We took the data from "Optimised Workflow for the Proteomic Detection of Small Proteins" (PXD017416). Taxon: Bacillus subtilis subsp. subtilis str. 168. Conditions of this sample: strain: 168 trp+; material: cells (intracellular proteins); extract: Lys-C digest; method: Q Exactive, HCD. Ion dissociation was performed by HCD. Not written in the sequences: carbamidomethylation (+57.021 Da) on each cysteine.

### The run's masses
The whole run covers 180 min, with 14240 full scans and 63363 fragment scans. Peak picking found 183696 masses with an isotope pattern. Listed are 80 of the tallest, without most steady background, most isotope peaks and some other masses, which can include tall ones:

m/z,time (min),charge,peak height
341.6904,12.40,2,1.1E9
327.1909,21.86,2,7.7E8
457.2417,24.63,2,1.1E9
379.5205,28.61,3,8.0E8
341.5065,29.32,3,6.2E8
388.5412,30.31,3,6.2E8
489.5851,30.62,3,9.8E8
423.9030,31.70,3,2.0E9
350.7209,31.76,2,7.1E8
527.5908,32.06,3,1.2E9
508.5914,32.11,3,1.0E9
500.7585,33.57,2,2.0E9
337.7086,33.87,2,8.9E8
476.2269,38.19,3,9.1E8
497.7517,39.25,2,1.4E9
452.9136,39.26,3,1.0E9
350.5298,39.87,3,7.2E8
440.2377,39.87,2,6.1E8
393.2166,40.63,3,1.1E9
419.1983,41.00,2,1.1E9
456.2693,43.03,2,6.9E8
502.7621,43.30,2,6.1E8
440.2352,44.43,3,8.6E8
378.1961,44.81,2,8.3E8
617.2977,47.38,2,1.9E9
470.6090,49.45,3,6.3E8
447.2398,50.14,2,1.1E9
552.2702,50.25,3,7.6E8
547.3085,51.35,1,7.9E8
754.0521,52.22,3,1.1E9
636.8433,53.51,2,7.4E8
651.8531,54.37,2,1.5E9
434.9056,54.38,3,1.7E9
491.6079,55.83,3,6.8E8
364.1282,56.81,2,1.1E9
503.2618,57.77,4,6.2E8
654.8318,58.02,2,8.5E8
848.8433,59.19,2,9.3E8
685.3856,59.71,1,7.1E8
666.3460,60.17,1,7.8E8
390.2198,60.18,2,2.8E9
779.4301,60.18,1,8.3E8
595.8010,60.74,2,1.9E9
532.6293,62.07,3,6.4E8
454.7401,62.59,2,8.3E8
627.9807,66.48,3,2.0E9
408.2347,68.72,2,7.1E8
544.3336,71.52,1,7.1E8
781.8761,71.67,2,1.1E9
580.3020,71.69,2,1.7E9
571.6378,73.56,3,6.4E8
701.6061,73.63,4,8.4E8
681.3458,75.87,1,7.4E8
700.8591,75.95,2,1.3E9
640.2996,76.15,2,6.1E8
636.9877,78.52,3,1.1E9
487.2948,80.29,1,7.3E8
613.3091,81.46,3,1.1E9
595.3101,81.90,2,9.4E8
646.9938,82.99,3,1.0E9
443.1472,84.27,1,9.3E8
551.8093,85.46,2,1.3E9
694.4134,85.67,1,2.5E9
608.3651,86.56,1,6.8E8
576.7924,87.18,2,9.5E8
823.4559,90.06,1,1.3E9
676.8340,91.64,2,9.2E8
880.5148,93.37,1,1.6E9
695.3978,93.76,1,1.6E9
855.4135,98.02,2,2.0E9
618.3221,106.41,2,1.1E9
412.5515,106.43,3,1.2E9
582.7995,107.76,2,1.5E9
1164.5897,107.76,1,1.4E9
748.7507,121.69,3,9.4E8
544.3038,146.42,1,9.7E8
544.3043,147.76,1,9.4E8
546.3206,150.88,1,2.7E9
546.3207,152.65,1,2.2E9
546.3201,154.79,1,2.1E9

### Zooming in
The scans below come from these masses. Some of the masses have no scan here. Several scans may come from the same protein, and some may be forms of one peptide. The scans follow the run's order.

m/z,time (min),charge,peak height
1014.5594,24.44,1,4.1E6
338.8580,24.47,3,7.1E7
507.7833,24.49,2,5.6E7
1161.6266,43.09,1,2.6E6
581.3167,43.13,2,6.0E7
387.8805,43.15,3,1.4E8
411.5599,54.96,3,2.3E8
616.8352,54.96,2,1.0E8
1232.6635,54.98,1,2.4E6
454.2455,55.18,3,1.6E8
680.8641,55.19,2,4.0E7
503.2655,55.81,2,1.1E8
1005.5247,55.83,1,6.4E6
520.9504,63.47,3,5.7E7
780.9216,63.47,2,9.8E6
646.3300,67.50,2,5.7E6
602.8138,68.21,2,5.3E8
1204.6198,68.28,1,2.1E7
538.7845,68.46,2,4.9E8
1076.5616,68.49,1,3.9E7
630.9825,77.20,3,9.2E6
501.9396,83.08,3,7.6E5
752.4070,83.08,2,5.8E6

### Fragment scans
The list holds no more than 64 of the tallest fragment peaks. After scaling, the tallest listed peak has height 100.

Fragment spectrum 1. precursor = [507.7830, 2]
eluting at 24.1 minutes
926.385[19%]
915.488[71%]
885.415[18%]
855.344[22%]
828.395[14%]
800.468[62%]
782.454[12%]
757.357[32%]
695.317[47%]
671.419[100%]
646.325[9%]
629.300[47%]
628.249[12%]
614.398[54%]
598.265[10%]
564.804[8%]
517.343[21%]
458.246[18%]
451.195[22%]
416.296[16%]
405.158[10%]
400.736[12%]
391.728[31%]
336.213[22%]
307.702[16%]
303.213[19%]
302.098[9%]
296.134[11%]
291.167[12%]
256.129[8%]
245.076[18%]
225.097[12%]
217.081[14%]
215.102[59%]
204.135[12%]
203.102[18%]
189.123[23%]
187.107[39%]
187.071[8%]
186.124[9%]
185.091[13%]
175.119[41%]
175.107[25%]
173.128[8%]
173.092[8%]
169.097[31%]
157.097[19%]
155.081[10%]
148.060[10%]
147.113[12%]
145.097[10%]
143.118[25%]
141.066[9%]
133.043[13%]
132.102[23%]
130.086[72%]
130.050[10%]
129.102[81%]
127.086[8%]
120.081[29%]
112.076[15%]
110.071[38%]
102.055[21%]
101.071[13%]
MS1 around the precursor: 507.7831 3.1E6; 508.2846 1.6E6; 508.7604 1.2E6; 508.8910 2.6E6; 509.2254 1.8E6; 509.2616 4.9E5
Call: VDEGPTLKR, almost certain, 99%
From: Large ribosomal subunit protein uL22 (rplV, P42060)
Assigned peaks: 102.055: imm(E), 175.119: y1, 187.107: a2, 215.102: b2, 256.129: int. GPT, 302.098: int. DEG, 303.213: y2, 307.702: y5(2+), 336.213: y6(2+), 391.728: y7-18(2+), 400.736: y7(2+), 416.296: y3, 458.246: y8(2+), 517.343: y4, 614.398: y5, 671.419: y6, 782.454: y7-18, 800.468: y7, 915.488: y8

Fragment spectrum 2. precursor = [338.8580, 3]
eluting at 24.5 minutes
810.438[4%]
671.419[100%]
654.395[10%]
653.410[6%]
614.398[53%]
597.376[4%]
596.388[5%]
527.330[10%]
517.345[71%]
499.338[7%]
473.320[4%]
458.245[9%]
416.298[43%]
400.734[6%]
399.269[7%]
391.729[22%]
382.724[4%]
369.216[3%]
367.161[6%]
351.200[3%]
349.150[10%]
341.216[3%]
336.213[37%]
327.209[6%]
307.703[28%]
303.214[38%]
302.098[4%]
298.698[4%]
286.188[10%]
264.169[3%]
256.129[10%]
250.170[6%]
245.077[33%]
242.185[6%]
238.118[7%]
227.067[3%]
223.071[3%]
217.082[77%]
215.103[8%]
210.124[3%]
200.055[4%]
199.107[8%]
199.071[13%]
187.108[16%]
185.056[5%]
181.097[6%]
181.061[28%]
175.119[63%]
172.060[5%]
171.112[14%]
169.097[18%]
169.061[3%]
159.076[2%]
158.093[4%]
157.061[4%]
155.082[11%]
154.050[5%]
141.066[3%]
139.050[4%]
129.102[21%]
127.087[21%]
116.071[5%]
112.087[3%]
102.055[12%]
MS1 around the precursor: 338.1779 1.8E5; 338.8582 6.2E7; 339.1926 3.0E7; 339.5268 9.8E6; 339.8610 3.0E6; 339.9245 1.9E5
The same neutral mass as scan 1, in a different charge state and at about the same time. Recurring here: scan 1's y3, y4, y5, y5(2+), y6, y6(2+), y7(2+) and y8(2+).
Call: VDEGPTLKR, almost certain, 99%
From: Large ribosomal subunit protein uL22 (rplV, P42060)
Assigned peaks: 102.055: imm(E), 112.087: imm(R-17), 127.087: int. GP-28, 155.082: int. GP, 158.093: y1-17, 171.112: int. PT-28, 175.119: y1, 181.097: int. PT-18, 187.108: a2, 199.107: int. PT, 215.103: b2, 217.082: int. DE-28, 227.067: int. DE-18, 238.118: int. GPT-18, 242.185: int. LK, 245.077: int. DE, 250.170: y4-18(2+), 256.129: int. GPT, 286.188: y2-17, 298.698: y5-18(2+), 302.098: int. DEG, 303.214: y2, 307.703: y5(2+), 327.209: y6-18(2+), 336.213: y6(2+), 369.216: int. GPTL, 391.729: y7-18(2+), 399.269: y3-17, 400.734: y7(2+), 416.298: y3, 458.245: y8(2+), 499.338: y4-18, 517.345: y4, 596.388: y5-18, 597.376: y5-17, 614.398: y5, 653.410: y6-18, 654.395: y6-17, 671.419: y6

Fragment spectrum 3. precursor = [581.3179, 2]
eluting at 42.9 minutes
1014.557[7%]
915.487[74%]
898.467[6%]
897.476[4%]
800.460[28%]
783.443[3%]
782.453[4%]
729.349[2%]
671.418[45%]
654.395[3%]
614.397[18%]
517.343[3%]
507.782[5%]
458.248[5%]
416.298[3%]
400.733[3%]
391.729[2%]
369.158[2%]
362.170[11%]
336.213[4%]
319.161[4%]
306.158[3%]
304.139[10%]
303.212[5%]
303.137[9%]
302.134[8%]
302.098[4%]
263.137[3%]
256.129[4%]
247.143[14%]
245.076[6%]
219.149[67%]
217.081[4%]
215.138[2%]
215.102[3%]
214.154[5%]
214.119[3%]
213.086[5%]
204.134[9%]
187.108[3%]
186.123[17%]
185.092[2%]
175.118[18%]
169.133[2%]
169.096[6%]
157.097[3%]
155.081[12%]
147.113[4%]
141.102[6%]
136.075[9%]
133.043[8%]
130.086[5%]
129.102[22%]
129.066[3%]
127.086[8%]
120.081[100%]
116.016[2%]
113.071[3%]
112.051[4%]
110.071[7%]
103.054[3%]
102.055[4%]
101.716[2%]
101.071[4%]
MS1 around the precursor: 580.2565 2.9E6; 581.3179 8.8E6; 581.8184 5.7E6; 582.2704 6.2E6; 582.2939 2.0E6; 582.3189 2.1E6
Against scan 2, this peptide measures about 147.07 Da heavier. The peaks in common include that scan's y2, y3, y4, y5, y6, y6(2+), y7(2+) and y8(2+). Moved by the same mass: that scan's b2 to 362.170 (b3 here).
Call: FVDEGPTLKR, almost certain, 99%
From: Large ribosomal subunit protein uL22 (rplV, P42060)
Assigned peaks: 102.055: imm(E), 120.081: imm(F), 127.086: int. GP-28, 155.081: int. GP, 175.118: y1, 187.108: int. VD-28, 215.102: int. VD, 215.138: int. TL, 217.081: int. DE-28, 219.149: a2, 245.076: int. DE, 247.143: b2, 256.129: int. GPT, 302.098: int. DEG, 303.212: y2, 336.213: y6(2+), 362.170: b3, 391.729: y7-18(2+), 400.733: y7(2+), 416.298: y3, 458.248: y8(2+), 507.782: y9(2+), 517.343: y4, 614.397: y5, 654.395: y6-17, 671.418: y6, 782.453: y7-18, 800.460: y7, 897.476: y8-18, 898.467: y8-17, 915.487: y8, 1014.557: y9

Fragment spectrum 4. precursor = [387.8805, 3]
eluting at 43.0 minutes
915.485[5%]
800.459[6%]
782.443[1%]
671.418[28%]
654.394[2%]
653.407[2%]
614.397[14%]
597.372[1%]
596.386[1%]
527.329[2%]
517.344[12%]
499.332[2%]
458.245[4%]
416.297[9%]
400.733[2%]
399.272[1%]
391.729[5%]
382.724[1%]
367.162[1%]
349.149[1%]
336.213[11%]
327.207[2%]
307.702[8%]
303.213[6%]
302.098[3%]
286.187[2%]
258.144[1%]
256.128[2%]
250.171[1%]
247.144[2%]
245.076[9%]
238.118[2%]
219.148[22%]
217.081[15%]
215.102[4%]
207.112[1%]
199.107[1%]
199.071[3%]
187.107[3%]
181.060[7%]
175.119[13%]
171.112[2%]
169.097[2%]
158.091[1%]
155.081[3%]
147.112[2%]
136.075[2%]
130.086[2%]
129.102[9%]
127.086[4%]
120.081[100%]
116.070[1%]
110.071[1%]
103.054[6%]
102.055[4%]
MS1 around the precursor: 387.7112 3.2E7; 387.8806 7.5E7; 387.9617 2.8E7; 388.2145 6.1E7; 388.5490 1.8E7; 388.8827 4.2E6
Same neutral mass as scan 3, at another charge and at about the same time. The peaks in common include that scan's y4, y5, y6, y6(2+), y7, y7(2+), y8 and y8(2+).
Call: FVDEGPTLKR, almost certain, 99%
From: Large ribosomal subunit protein uL22 (rplV, P42060)
Assigned peaks: 102.055: imm(E), 120.081: imm(F), 127.086: int. GP-28, 155.081: int. GP, 158.091: y1-17, 171.112: int. PT-28, 175.119: y1, 187.107: int. VD-28, 199.107: int. PT, 215.102: int. VD, 217.081: int. DE-28, 219.148: a2, 238.118: int. GPT-18, 245.076: int. DE, 247.144: b2, 250.171: y4-18(2+), 256.128: int. GPT, 286.187: y2-17, 302.098: int. DEG, 303.213: y2, 307.702: y5(2+), 327.207: y6-18(2+), 336.213: y6(2+), 391.729: y7-18(2+), 399.272: y3-17, 400.733: y7(2+), 416.297: y3, 458.245: y8(2+), 499.332: y4-18, 517.344: y4, 596.386: y5-18, 597.372: y5-17, 614.397: y5, 653.407: y6-18, 654.394: y6-17, 671.418: y6, 782.443: y7-18, 800.459: y7, 915.485: y8

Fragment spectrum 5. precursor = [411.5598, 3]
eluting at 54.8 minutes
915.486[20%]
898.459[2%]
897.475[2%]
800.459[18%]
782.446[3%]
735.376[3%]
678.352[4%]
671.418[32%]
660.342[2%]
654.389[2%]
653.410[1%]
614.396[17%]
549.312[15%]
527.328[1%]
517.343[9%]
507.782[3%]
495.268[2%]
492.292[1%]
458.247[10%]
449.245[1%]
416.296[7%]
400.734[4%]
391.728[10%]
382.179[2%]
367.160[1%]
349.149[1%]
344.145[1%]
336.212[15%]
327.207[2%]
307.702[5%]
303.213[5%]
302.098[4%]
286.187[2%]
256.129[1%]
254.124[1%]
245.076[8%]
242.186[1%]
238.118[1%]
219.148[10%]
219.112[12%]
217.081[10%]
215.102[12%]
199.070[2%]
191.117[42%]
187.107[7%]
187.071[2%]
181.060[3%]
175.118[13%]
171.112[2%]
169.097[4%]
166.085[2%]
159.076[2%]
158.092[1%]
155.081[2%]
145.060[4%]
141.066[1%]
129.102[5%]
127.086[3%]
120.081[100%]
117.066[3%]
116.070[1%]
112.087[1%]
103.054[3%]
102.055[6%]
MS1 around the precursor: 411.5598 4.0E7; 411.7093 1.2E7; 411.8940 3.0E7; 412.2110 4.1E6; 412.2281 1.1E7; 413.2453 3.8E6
Compared with scan 3, the neutral mass is about 71.04 Da heavier. The peaks in common include that scan's y5, y6, y6(2+), y7, y7(2+), y8, y8(2+) and y9(2+).
Call: AFVDEGPTLKR, almost certain, 99%
From: Large ribosomal subunit protein uL22 (rplV, P42060)
Assigned peaks: 102.055: imm(E), 112.087: imm(R-17), 120.081: imm(F), 127.086: int. GP-28, 155.081: int. GP, 158.092: y1-17, 159.076: int. EG-28, 175.118: y1, 187.071: int. EG, 187.107: int. VD-28, 191.117: a2, 215.102: int. VD, 217.081: int. DE-28, 219.112: b2, 238.118: int. GPT-18, 242.186: int. LK, 245.076: int. DE, 256.129: int. GPT, 286.187: y2-17, 302.098: int. DEG, 303.213: y2, 307.702: y5(2+), 327.207: y6-18(2+), 336.212: y6(2+), 344.145: int. VDE, 391.728: y7-18(2+), 400.734: y7(2+), 416.296: y3, 449.245: y8-18(2+), 458.247: y8(2+), 507.782: y9(2+), 517.343: y4, 614.396: y5, 653.410: y6-18, 654.389: y6-17, 671.418: y6, 782.446: y7-18, 800.459: y7, 897.475: y8-18, 898.459: y8-17, 915.486: y8

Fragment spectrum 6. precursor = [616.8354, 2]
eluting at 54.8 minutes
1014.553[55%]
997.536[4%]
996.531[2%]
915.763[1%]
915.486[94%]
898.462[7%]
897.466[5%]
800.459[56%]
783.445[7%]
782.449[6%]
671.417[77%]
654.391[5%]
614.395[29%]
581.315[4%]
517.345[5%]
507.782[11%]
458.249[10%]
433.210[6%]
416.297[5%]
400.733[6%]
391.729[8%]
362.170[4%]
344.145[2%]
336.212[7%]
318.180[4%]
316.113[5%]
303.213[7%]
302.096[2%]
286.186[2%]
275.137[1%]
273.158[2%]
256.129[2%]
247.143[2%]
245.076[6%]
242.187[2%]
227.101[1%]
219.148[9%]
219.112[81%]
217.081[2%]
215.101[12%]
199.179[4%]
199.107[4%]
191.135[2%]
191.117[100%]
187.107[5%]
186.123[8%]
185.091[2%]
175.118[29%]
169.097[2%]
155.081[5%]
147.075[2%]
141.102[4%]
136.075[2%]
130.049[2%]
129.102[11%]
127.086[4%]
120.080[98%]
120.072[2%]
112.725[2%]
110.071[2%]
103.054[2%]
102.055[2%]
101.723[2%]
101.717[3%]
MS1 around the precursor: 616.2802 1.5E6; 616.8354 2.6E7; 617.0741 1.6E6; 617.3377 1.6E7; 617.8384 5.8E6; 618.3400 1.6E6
Same neutral mass as scan 5, in a different charge state and at about the same time. The peaks in common include scan 5's y5, y6, y6(2+), y7, y7(2+), y8, y8(2+) and y9(2+).
Call: AFVDEGPTLKR, almost certain, 99%
From: Large ribosomal subunit protein uL22 (rplV, P42060)
Assigned peaks: 102.055: imm(E), 120.080: imm(F), 127.086: int. GP-28, 155.081: int. GP, 175.118: y1, 187.107: int. VD-28, 191.117: a2, 199.107: int. PT, 215.101: int. VD, 217.081: int. DE-28, 219.112: b2, 219.148: int. FV-28, 242.187: int. LK, 245.076: int. DE, 247.143: int. FV, 256.129: int. GPT, 286.186: y2-17, 302.096: int. DEG, 303.213: y2, 318.180: b3, 336.212: y6(2+), 344.145: int. VDE, 362.170: int. FVD, 391.729: y7-18(2+), 400.733: y7(2+), 416.297: y3, 433.210: b4, 458.249: y8(2+), 507.782: y9(2+), 517.345: y4, 581.315: y10(2+), 614.395: y5, 654.391: y6-17, 671.417: y6, 782.449: y7-18, 800.459: y7, 898.462: y8-17, 915.486: y8, 997.536: y9-17, 1014.553: y9

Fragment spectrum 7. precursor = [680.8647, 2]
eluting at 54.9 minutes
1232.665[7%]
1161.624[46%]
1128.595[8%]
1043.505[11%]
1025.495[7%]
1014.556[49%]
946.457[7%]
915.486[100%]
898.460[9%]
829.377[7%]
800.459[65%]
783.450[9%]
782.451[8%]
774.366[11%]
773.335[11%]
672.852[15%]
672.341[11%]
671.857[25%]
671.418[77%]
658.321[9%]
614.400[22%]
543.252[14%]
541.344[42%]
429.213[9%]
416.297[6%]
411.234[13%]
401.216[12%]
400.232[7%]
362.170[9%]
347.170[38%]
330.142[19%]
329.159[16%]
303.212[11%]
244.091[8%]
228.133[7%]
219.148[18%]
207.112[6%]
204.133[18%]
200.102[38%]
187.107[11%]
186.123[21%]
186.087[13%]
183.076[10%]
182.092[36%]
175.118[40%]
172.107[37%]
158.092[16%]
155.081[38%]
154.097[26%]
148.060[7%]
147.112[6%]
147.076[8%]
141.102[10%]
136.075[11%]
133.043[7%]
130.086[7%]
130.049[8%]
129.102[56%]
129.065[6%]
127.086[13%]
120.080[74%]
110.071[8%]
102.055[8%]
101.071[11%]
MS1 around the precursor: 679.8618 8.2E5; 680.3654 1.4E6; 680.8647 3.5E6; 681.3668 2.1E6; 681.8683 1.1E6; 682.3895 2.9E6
Compared with scan 5, the neutral mass is about 128.06 Da heavier. Shared peaks include that scan's y1, y2, y3, y5, y6, y7 and y8. Moved by the same mass: that scan's b2 to 347.170 (b3 here).
Call: QAFVDEGPTLKR, almost certain, 99%
From: Large ribosomal subunit protein uL22 (rplV, P42060)
Assigned peaks: 101.071: a1, 102.055: imm(E), 120.080: imm(F), 127.086: int. GP-28, 155.081: int. GP, 158.092: y1-17, 172.107: a2, 175.118: y1, 182.092: b2-18, 183.076: b2-17, 200.102: b2, 303.212: y2, 329.159: b3-18, 330.142: b3-17, 347.170: b3, 362.170: int. FVD, 416.297: y3, 429.213: b4-17, 543.252: b5-18, 614.400: y5, 671.418: y6, 671.857: p-18(2+), 782.451: y7-18, 800.459: y7, 898.460: y8-17, 915.486: y8, 1014.556: y9, 1161.624: y10, 1232.665: y11

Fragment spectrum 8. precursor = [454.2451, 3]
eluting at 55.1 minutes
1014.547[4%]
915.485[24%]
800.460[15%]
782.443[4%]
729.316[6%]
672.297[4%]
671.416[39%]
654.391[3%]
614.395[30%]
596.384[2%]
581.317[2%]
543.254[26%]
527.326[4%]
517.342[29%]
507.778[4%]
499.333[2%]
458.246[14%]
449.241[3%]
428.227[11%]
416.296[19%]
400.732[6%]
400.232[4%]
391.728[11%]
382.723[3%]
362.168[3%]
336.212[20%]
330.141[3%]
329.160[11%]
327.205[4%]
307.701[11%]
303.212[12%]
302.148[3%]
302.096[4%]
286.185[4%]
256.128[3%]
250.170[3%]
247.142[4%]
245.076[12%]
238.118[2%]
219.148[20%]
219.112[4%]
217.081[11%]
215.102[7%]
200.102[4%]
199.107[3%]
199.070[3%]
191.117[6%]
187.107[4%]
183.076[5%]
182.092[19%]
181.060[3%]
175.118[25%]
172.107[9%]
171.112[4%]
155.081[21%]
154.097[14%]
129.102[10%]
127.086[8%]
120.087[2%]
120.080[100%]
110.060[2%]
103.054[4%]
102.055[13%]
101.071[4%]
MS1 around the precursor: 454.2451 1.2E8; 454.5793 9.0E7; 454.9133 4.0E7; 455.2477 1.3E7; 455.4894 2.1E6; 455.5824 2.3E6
Same neutral mass as scan 7, in a different charge state and at about the same time. The peaks in common include scan 7's y1, y2, y3, y5, y6, y7, y8 and y9.
Call: QAFVDEGPTLKR, almost certain, 99%
From: Large ribosomal subunit protein uL22 (rplV, P42060)
Assigned peaks: 101.071: a1, 102.055: imm(E), 120.080: imm(F), 127.086: int. GP-28, 155.081: int. GP, 171.112: int. PT-28, 172.107: a2, 175.118: y1, 182.092: b2-18, 183.076: b2-17, 187.107: int. VD-28, 191.117: int. AF-28, 199.107: int. PT, 200.102: b2, 215.102: int. VD, 217.081: int. DE-28, 219.112: int. AF, 219.148: int. FV-28, 238.118: int. GPT-18, 245.076: int. DE, 247.142: int. FV, 250.170: y4-18(2+), 256.128: int. GPT, 286.185: y2-17, 302.096: int. DEG, 303.212: y2, 307.701: y5(2+), 327.205: y6-18(2+), 329.160: b3-18, 330.141: b3-17, 336.212: y6(2+), 362.168: int. FVD, 391.728: y7-18(2+), 400.732: y7(2+), 416.296: y3, 428.227: b4-18, 449.241: y8-18(2+), 458.246: y8(2+), 499.333: y4-18, 507.778: y9(2+), 517.342: y4, 543.254: b5-18, 581.317: y10(2+), 596.384: y5-18, 614.395: y5, 654.391: y6-17, 671.416: y6, 672.297: b6-18, 729.316: b7-18, 782.443: y7-18, 800.460: y7, 915.485: y8, 1014.547: y9

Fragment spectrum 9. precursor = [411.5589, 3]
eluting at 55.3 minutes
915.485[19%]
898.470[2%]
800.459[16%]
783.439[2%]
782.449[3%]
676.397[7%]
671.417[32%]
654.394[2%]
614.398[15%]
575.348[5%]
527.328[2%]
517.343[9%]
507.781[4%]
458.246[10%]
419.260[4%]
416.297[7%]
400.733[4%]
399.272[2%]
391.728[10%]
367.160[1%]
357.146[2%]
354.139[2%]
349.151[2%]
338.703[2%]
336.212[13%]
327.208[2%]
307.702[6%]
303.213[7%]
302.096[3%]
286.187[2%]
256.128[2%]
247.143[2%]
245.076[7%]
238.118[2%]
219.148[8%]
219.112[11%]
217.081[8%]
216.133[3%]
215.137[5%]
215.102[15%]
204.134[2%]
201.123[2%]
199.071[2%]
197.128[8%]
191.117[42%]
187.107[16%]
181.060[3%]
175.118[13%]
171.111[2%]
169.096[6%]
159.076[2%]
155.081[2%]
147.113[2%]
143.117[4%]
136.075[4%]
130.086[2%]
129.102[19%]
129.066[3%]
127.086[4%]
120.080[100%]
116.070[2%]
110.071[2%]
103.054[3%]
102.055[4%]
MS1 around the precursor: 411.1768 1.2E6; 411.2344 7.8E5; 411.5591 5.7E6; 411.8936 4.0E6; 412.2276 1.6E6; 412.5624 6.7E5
Same neutral mass as scan 6, at another charge and at about the same time. Shared peaks include scan 6's y5, y6, y6(2+), y7, y7(2+), y8, y8(2+) and y9(2+).
Call: AFVDEGPTLKR, almost certain, 99%
From: Large ribosomal subunit protein uL22 (rplV, P42060)
Assigned peaks: 102.055: imm(E), 120.080: imm(F), 127.086: int. GP-28, 155.081: int. GP, 175.118: y1, 187.107: int. VD-28, 191.117: a2, 197.128: int. TL-18, 215.102: int. VD, 215.137: int. TL, 217.081: int. DE-28, 219.112: b2, 219.148: int. FV-28, 238.118: int. GPT-18, 245.076: int. DE, 247.143: int. FV, 256.128: int. GPT, 286.187: y2-17, 302.096: int. DEG, 303.213: y2, 307.702: y5(2+), 327.208: y6-18(2+), 336.212: y6(2+), 391.728: y7-18(2+), 399.272: y3-17, 400.733: y7(2+), 416.297: y3, 458.246: y8(2+), 507.781: y9(2+), 517.343: y4, 614.398: y5, 654.394: y6-17, 671.417: y6, 782.449: y7-18, 783.439: y7-17, 800.459: y7, 915.485: y8

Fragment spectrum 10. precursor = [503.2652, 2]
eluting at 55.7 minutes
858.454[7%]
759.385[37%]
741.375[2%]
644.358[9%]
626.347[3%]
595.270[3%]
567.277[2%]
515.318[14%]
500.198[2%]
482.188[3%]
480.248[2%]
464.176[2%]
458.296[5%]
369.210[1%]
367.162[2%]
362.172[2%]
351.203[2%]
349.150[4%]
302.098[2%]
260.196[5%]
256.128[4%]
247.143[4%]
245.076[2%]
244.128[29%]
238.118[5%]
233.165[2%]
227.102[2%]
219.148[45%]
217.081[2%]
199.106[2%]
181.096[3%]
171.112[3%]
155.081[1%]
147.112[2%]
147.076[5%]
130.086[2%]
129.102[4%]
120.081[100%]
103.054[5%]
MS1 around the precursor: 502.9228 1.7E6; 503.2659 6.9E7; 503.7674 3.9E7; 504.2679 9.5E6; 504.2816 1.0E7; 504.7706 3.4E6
Against scan 4, this peptide measures about 156.10 Da lighter. Recurring here: scan 4's b2. Shifted by that mass: scan 4's y2 to 147.112 (y1 here), y3 to 260.196 (y2 here), y5 to 458.296 (y4 here), y6 to 515.318 (y5 here), y7 to 644.358 (y6 here).
Call: FVDEGPTLK, almost certain, 99%
From: Large ribosomal subunit protein uL22 (rplV, P42060)
Assigned peaks: 120.081: imm(F), 129.102: y1-18, 130.086: y1-17, 147.112: y1, 155.081: int. GP, 171.112: int. PT-28, 181.096: int. PT-18, 199.106: int. PT, 217.081: int. DE-28, 219.148: a2, 238.118: int. GPT-18, 245.076: int. DE, 247.143: b2, 256.128: int. GPT, 260.196: y2, 302.098: int. DEG, 362.172: b3, 369.210: int. GPTL, 458.296: y4, 515.318: y5, 626.347: y6-18, 644.358: y6, 741.375: y7-18, 759.385: y7, 858.454: y8

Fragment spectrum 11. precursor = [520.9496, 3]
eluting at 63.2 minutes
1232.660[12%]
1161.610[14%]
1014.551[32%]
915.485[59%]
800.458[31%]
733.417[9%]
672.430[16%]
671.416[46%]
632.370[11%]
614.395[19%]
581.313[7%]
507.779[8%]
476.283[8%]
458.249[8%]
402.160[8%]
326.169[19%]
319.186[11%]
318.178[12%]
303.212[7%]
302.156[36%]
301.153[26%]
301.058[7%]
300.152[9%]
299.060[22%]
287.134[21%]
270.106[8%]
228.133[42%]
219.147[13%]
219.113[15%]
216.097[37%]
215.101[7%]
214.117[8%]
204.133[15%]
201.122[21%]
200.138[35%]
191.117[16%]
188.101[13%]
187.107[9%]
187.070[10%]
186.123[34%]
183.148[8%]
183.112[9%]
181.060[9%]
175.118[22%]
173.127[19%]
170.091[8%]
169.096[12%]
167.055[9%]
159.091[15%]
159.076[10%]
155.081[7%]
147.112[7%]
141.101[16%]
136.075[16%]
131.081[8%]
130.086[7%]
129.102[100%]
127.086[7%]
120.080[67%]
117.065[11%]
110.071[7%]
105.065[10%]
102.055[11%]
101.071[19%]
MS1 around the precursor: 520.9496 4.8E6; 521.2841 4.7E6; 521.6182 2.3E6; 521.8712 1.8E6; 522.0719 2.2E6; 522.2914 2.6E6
Compared with scan 7, the neutral mass is about 200.11 Da heavier. Shared peaks include that scan's y2, y5, y6, y7, y8, y9, y10 and y11.
Call: ISQAFVDEGPTLKR, almost certain, 99%
From: Large ribosomal subunit protein uL22 (rplV, P42060)
Assigned peaks: 101.071: imm(Q), 102.055: imm(E), 120.080: imm(F), 173.127: a2, 175.118: y1, 183.112: b2-18, 200.138: y3-17(2+), 201.122: b2, 287.134: int. SQA, 303.212: y2, 318.178: int. AFV, 458.249: y8(2+), 507.779: y9(2+), 581.313: y10(2+), 614.395: y5, 671.416: y6, 800.458: y7, 915.485: y8, 1014.551: y9, 1161.610: y10, 1232.660: y11

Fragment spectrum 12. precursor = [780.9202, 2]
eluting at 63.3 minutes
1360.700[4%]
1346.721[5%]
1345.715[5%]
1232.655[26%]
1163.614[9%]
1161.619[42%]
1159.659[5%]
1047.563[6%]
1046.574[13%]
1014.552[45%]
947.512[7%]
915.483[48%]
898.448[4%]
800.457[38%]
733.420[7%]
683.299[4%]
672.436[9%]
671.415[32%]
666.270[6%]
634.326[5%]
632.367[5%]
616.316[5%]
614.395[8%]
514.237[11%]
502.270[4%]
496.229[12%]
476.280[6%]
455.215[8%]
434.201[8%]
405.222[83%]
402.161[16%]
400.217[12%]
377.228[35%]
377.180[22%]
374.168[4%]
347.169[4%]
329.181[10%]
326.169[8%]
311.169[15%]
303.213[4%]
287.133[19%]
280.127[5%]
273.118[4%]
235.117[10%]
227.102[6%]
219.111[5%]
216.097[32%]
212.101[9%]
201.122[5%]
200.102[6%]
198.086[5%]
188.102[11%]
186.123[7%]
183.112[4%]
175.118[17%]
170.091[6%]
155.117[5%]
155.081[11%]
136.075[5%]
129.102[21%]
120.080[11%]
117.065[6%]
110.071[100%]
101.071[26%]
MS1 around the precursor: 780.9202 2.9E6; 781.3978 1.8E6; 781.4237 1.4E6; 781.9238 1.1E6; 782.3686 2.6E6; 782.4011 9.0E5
The same neutral mass as scan 11, in a different charge state and at about the same time. Recurring here: that scan's y2, y5, y6, y7, y8, y9, y10 and y11.
Call: ISQAFVDEGPTLKR, almost certain, 99%
From: Large ribosomal subunit protein uL22 (rplV, P42060)
Assigned peaks: 101.071: imm(Q), 120.080: imm(F), 175.118: y1, 183.112: b2-18, 201.122: b2, 287.133: int. SQA, 303.213: y2, 311.169: b3-18, 329.181: b3, 347.169: int. QAF, 400.217: b4, 434.201: int. SQAF, 614.395: y5, 671.415: y6, 800.457: y7, 915.483: y8, 1014.552: y9, 1161.619: y10, 1232.655: y11

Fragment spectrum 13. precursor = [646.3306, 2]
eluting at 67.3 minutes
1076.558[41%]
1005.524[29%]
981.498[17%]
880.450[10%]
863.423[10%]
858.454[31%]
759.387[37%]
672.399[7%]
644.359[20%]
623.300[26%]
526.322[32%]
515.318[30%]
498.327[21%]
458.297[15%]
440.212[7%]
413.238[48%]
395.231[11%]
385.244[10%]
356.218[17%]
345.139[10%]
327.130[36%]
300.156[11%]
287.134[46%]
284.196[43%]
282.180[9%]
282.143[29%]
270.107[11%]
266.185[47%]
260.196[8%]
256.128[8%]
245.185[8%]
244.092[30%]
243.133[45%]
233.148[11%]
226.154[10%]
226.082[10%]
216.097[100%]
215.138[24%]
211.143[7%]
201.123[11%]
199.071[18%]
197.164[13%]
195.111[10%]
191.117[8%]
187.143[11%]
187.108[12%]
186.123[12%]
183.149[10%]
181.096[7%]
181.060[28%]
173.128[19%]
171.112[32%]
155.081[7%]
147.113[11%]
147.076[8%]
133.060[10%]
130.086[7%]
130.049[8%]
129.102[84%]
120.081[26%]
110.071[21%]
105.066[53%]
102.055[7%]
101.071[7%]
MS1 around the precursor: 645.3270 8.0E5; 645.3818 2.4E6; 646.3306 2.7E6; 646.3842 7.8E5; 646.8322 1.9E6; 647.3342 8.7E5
Compared with scan 10, the neutral mass is about 286.13 Da heavier. Recurring here: that scan's y1, y2, y4, y5, y6, y7 and y8.
Call: SQAFVDEGPTLK, almost certain, 99%
From: Large ribosomal subunit protein uL22 (rplV, P42060)
Assigned peaks: 101.071: imm(Q), 102.055: imm(E), 120.081: imm(F), 129.102: y1-18, 130.086: y1-17, 147.113: y1, 199.071: b2-17, 216.097: b2, 256.128: int. GPT, 260.196: y2, 270.107: b3-17, 287.134: b3, 458.297: y4, 515.318: y5, 644.359: y6, 759.387: y7, 858.454: y8, 1005.524: y9, 1076.558: y10

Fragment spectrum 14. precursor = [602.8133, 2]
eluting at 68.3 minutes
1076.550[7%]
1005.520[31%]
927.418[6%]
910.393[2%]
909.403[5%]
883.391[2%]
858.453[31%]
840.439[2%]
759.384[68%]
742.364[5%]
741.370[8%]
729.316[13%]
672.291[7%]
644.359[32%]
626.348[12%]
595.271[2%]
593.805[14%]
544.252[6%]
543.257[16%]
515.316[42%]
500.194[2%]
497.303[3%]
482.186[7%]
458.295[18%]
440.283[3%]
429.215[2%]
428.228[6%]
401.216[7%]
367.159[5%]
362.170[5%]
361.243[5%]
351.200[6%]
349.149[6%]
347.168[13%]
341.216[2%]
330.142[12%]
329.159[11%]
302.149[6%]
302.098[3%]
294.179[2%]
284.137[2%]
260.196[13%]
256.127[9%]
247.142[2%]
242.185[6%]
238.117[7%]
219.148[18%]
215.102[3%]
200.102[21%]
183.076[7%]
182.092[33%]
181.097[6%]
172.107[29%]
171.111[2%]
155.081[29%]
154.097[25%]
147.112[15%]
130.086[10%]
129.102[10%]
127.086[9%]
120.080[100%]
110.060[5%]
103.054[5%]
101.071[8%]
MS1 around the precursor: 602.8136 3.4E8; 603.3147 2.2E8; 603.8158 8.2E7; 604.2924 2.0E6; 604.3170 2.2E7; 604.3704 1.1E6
Compared with scan 13, the neutral mass is about 87.03 Da lighter. Shared peaks include scan 13's y2, y4, y5, y6, y7, y8, y9 and y10. Moved by the same mass: scan 13's b3 to 200.102 (b2 here).
Call: QAFVDEGPTLK, almost certain, 99%
From: Large ribosomal subunit protein uL22 (rplV, P42060)
Assigned peaks: 101.071: a1, 120.080: imm(F), 127.086: int. GP-28, 129.102: y1-18, 130.086: y1-17, 147.112: y1, 155.081: int. GP, 172.107: a2, 182.092: b2-18, 183.076: b2-17, 200.102: b2, 215.102: int. VD, 219.148: int. FV-28, 238.117: int. GPT-18, 242.185: y2-18, 247.142: int. FV, 256.127: int. GPT, 260.196: y2, 302.098: int. DEG, 329.159: b3-18, 330.142: b3-17, 347.168: b3, 361.243: y3, 362.170: int. FVD, 428.228: b4-18, 429.215: b4-17, 440.283: y4-18, 458.295: y4, 497.303: y5-18, 515.316: y5, 543.257: b5-18, 593.805: p-18(2+), 626.348: y6-18, 644.359: y6, 672.291: b6-18, 729.316: b7-18, 741.370: y7-18, 742.364: y7-17, 759.384: y7, 840.439: y8-18, 858.453: y8, 927.418: b9-18, 1005.520: y9, 1076.550: y10

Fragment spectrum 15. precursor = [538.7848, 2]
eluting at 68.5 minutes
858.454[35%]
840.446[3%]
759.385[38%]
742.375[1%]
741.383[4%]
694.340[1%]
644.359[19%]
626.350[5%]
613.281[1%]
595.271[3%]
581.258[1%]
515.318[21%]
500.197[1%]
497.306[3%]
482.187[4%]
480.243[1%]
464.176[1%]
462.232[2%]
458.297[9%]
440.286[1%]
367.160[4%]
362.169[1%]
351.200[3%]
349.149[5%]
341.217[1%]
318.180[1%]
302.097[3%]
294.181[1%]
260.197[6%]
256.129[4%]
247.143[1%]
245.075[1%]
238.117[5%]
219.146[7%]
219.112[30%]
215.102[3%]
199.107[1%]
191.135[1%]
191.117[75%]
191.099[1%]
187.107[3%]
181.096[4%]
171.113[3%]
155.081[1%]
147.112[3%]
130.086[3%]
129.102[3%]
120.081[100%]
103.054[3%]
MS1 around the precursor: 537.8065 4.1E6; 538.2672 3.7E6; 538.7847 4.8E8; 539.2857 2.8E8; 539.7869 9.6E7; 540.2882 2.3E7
Against scan 10, the neutral mass is about 71.04 Da heavier. Recurring here: scan 10's y1, y2, y4, y5, y6, y7 and y8. Shifted by that mass: that scan's b2 to 318.180 (b3 here).
Call: AFVDEGPTLK, almost certain, 99%
From: Large ribosomal subunit protein uL22 (rplV, P42060)
Assigned peaks: 120.081: imm(F), 129.102: y1-18, 130.086: y1-17, 147.112: y1, 155.081: int. GP, 171.113: int. PT-28, 181.096: int. PT-18, 187.107: int. VD-28, 191.117: a2, 199.107: int. PT, 215.102: int. VD, 219.112: b2, 219.146: int. FV-28, 238.117: int. GPT-18, 245.075: int. DE, 247.143: int. FV, 256.129: int. GPT, 260.197: y2, 302.097: int. DEG, 318.180: b3, 362.169: int. FVD, 440.286: y4-18, 458.297: y4, 497.306: y5-18, 515.318: y5, 626.350: y6-18, 644.359: y6, 759.385: y7, 840.446: y8-18, 858.454: y8

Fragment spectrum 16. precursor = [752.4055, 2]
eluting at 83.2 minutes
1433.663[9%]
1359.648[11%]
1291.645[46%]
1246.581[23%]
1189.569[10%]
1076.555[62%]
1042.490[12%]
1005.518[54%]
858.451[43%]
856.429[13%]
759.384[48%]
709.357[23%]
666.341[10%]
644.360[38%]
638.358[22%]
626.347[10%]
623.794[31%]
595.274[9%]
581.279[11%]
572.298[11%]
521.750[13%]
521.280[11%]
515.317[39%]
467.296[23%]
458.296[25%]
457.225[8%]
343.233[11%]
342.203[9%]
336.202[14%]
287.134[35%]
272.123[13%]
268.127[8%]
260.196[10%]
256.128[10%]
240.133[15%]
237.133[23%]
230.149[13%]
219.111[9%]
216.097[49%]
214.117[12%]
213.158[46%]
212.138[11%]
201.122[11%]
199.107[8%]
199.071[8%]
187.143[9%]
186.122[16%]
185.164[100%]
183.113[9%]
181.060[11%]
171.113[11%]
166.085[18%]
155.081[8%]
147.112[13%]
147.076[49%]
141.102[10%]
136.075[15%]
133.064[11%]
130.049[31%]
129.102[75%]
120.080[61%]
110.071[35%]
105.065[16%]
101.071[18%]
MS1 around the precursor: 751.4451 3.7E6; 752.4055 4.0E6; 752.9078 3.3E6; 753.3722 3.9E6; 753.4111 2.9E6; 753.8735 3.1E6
Compared with scan 13, this peptide measures about 212.15 Da heavier. Recurring here: scan 13's y2, y4, y5, y6, y7, y8, y9 and y10.
Call: VISQAFVDEGPTLK, almost certain, 99%
From: Large ribosomal subunit protein uL22 (rplV, P42060)
Assigned peaks: 101.071: imm(Q), 120.080: imm(F), 129.102: y1-18, 147.112: y1, 155.081: int. GP, 171.113: int. PT-28, 183.113: int. IS-18, 185.164: a2, 199.107: int. PT, 201.122: int. IS, 213.158: b2, 216.097: int. SQ, 219.111: int. AF, 256.128: int. GPT, 260.196: y2, 287.134: int. SQA, 343.233: y3-18, 458.296: y4, 515.317: y5, 626.347: y6-18, 644.360: y6, 759.384: y7, 858.451: y8, 1005.518: y9, 1076.555: y10, 1291.645: y12

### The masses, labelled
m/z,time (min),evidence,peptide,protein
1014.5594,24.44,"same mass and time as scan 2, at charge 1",VDEGPTLKR,rplV
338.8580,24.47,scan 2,VDEGPTLKR,rplV
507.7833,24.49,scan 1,VDEGPTLKR,rplV
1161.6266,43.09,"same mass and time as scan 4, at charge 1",FVDEGPTLKR,rplV
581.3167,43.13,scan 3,FVDEGPTLKR,rplV
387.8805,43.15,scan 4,FVDEGPTLKR,rplV
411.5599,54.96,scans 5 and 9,AFVDEGPTLKR,rplV
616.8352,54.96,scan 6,AFVDEGPTLKR,rplV
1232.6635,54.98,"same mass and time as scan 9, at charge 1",AFVDEGPTLKR,rplV
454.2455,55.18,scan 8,QAFVDEGPTLKR,rplV
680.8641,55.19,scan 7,QAFVDEGPTLKR,rplV
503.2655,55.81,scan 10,FVDEGPTLK,rplV
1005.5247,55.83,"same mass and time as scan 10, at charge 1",FVDEGPTLK,rplV
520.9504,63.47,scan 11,ISQAFVDEGPTLKR,rplV
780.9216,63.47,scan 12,ISQAFVDEGPTLKR,rplV
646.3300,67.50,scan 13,SQAFVDEGPTLK,rplV
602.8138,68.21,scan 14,QAFVDEGPTLK,rplV
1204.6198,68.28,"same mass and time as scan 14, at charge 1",QAFVDEGPTLK,rplV
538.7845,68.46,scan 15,AFVDEGPTLK,rplV
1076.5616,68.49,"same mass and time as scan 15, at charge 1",AFVDEGPTLK,rplV
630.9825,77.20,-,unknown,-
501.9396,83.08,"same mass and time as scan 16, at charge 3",VISQAFVDEGPTLK,rplV
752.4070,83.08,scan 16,VISQAFVDEGPTLK,rplV

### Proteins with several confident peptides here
- Scans 1, 2, 3, 4, 5, 6, 7, 8, 9, 10, 11, 12, 13, 14, 15 and 16: 10 peptides of Large ribosomal subunit protein uL22 (rplV, P42060). These scans cover residues 70-84 of its 113 residues.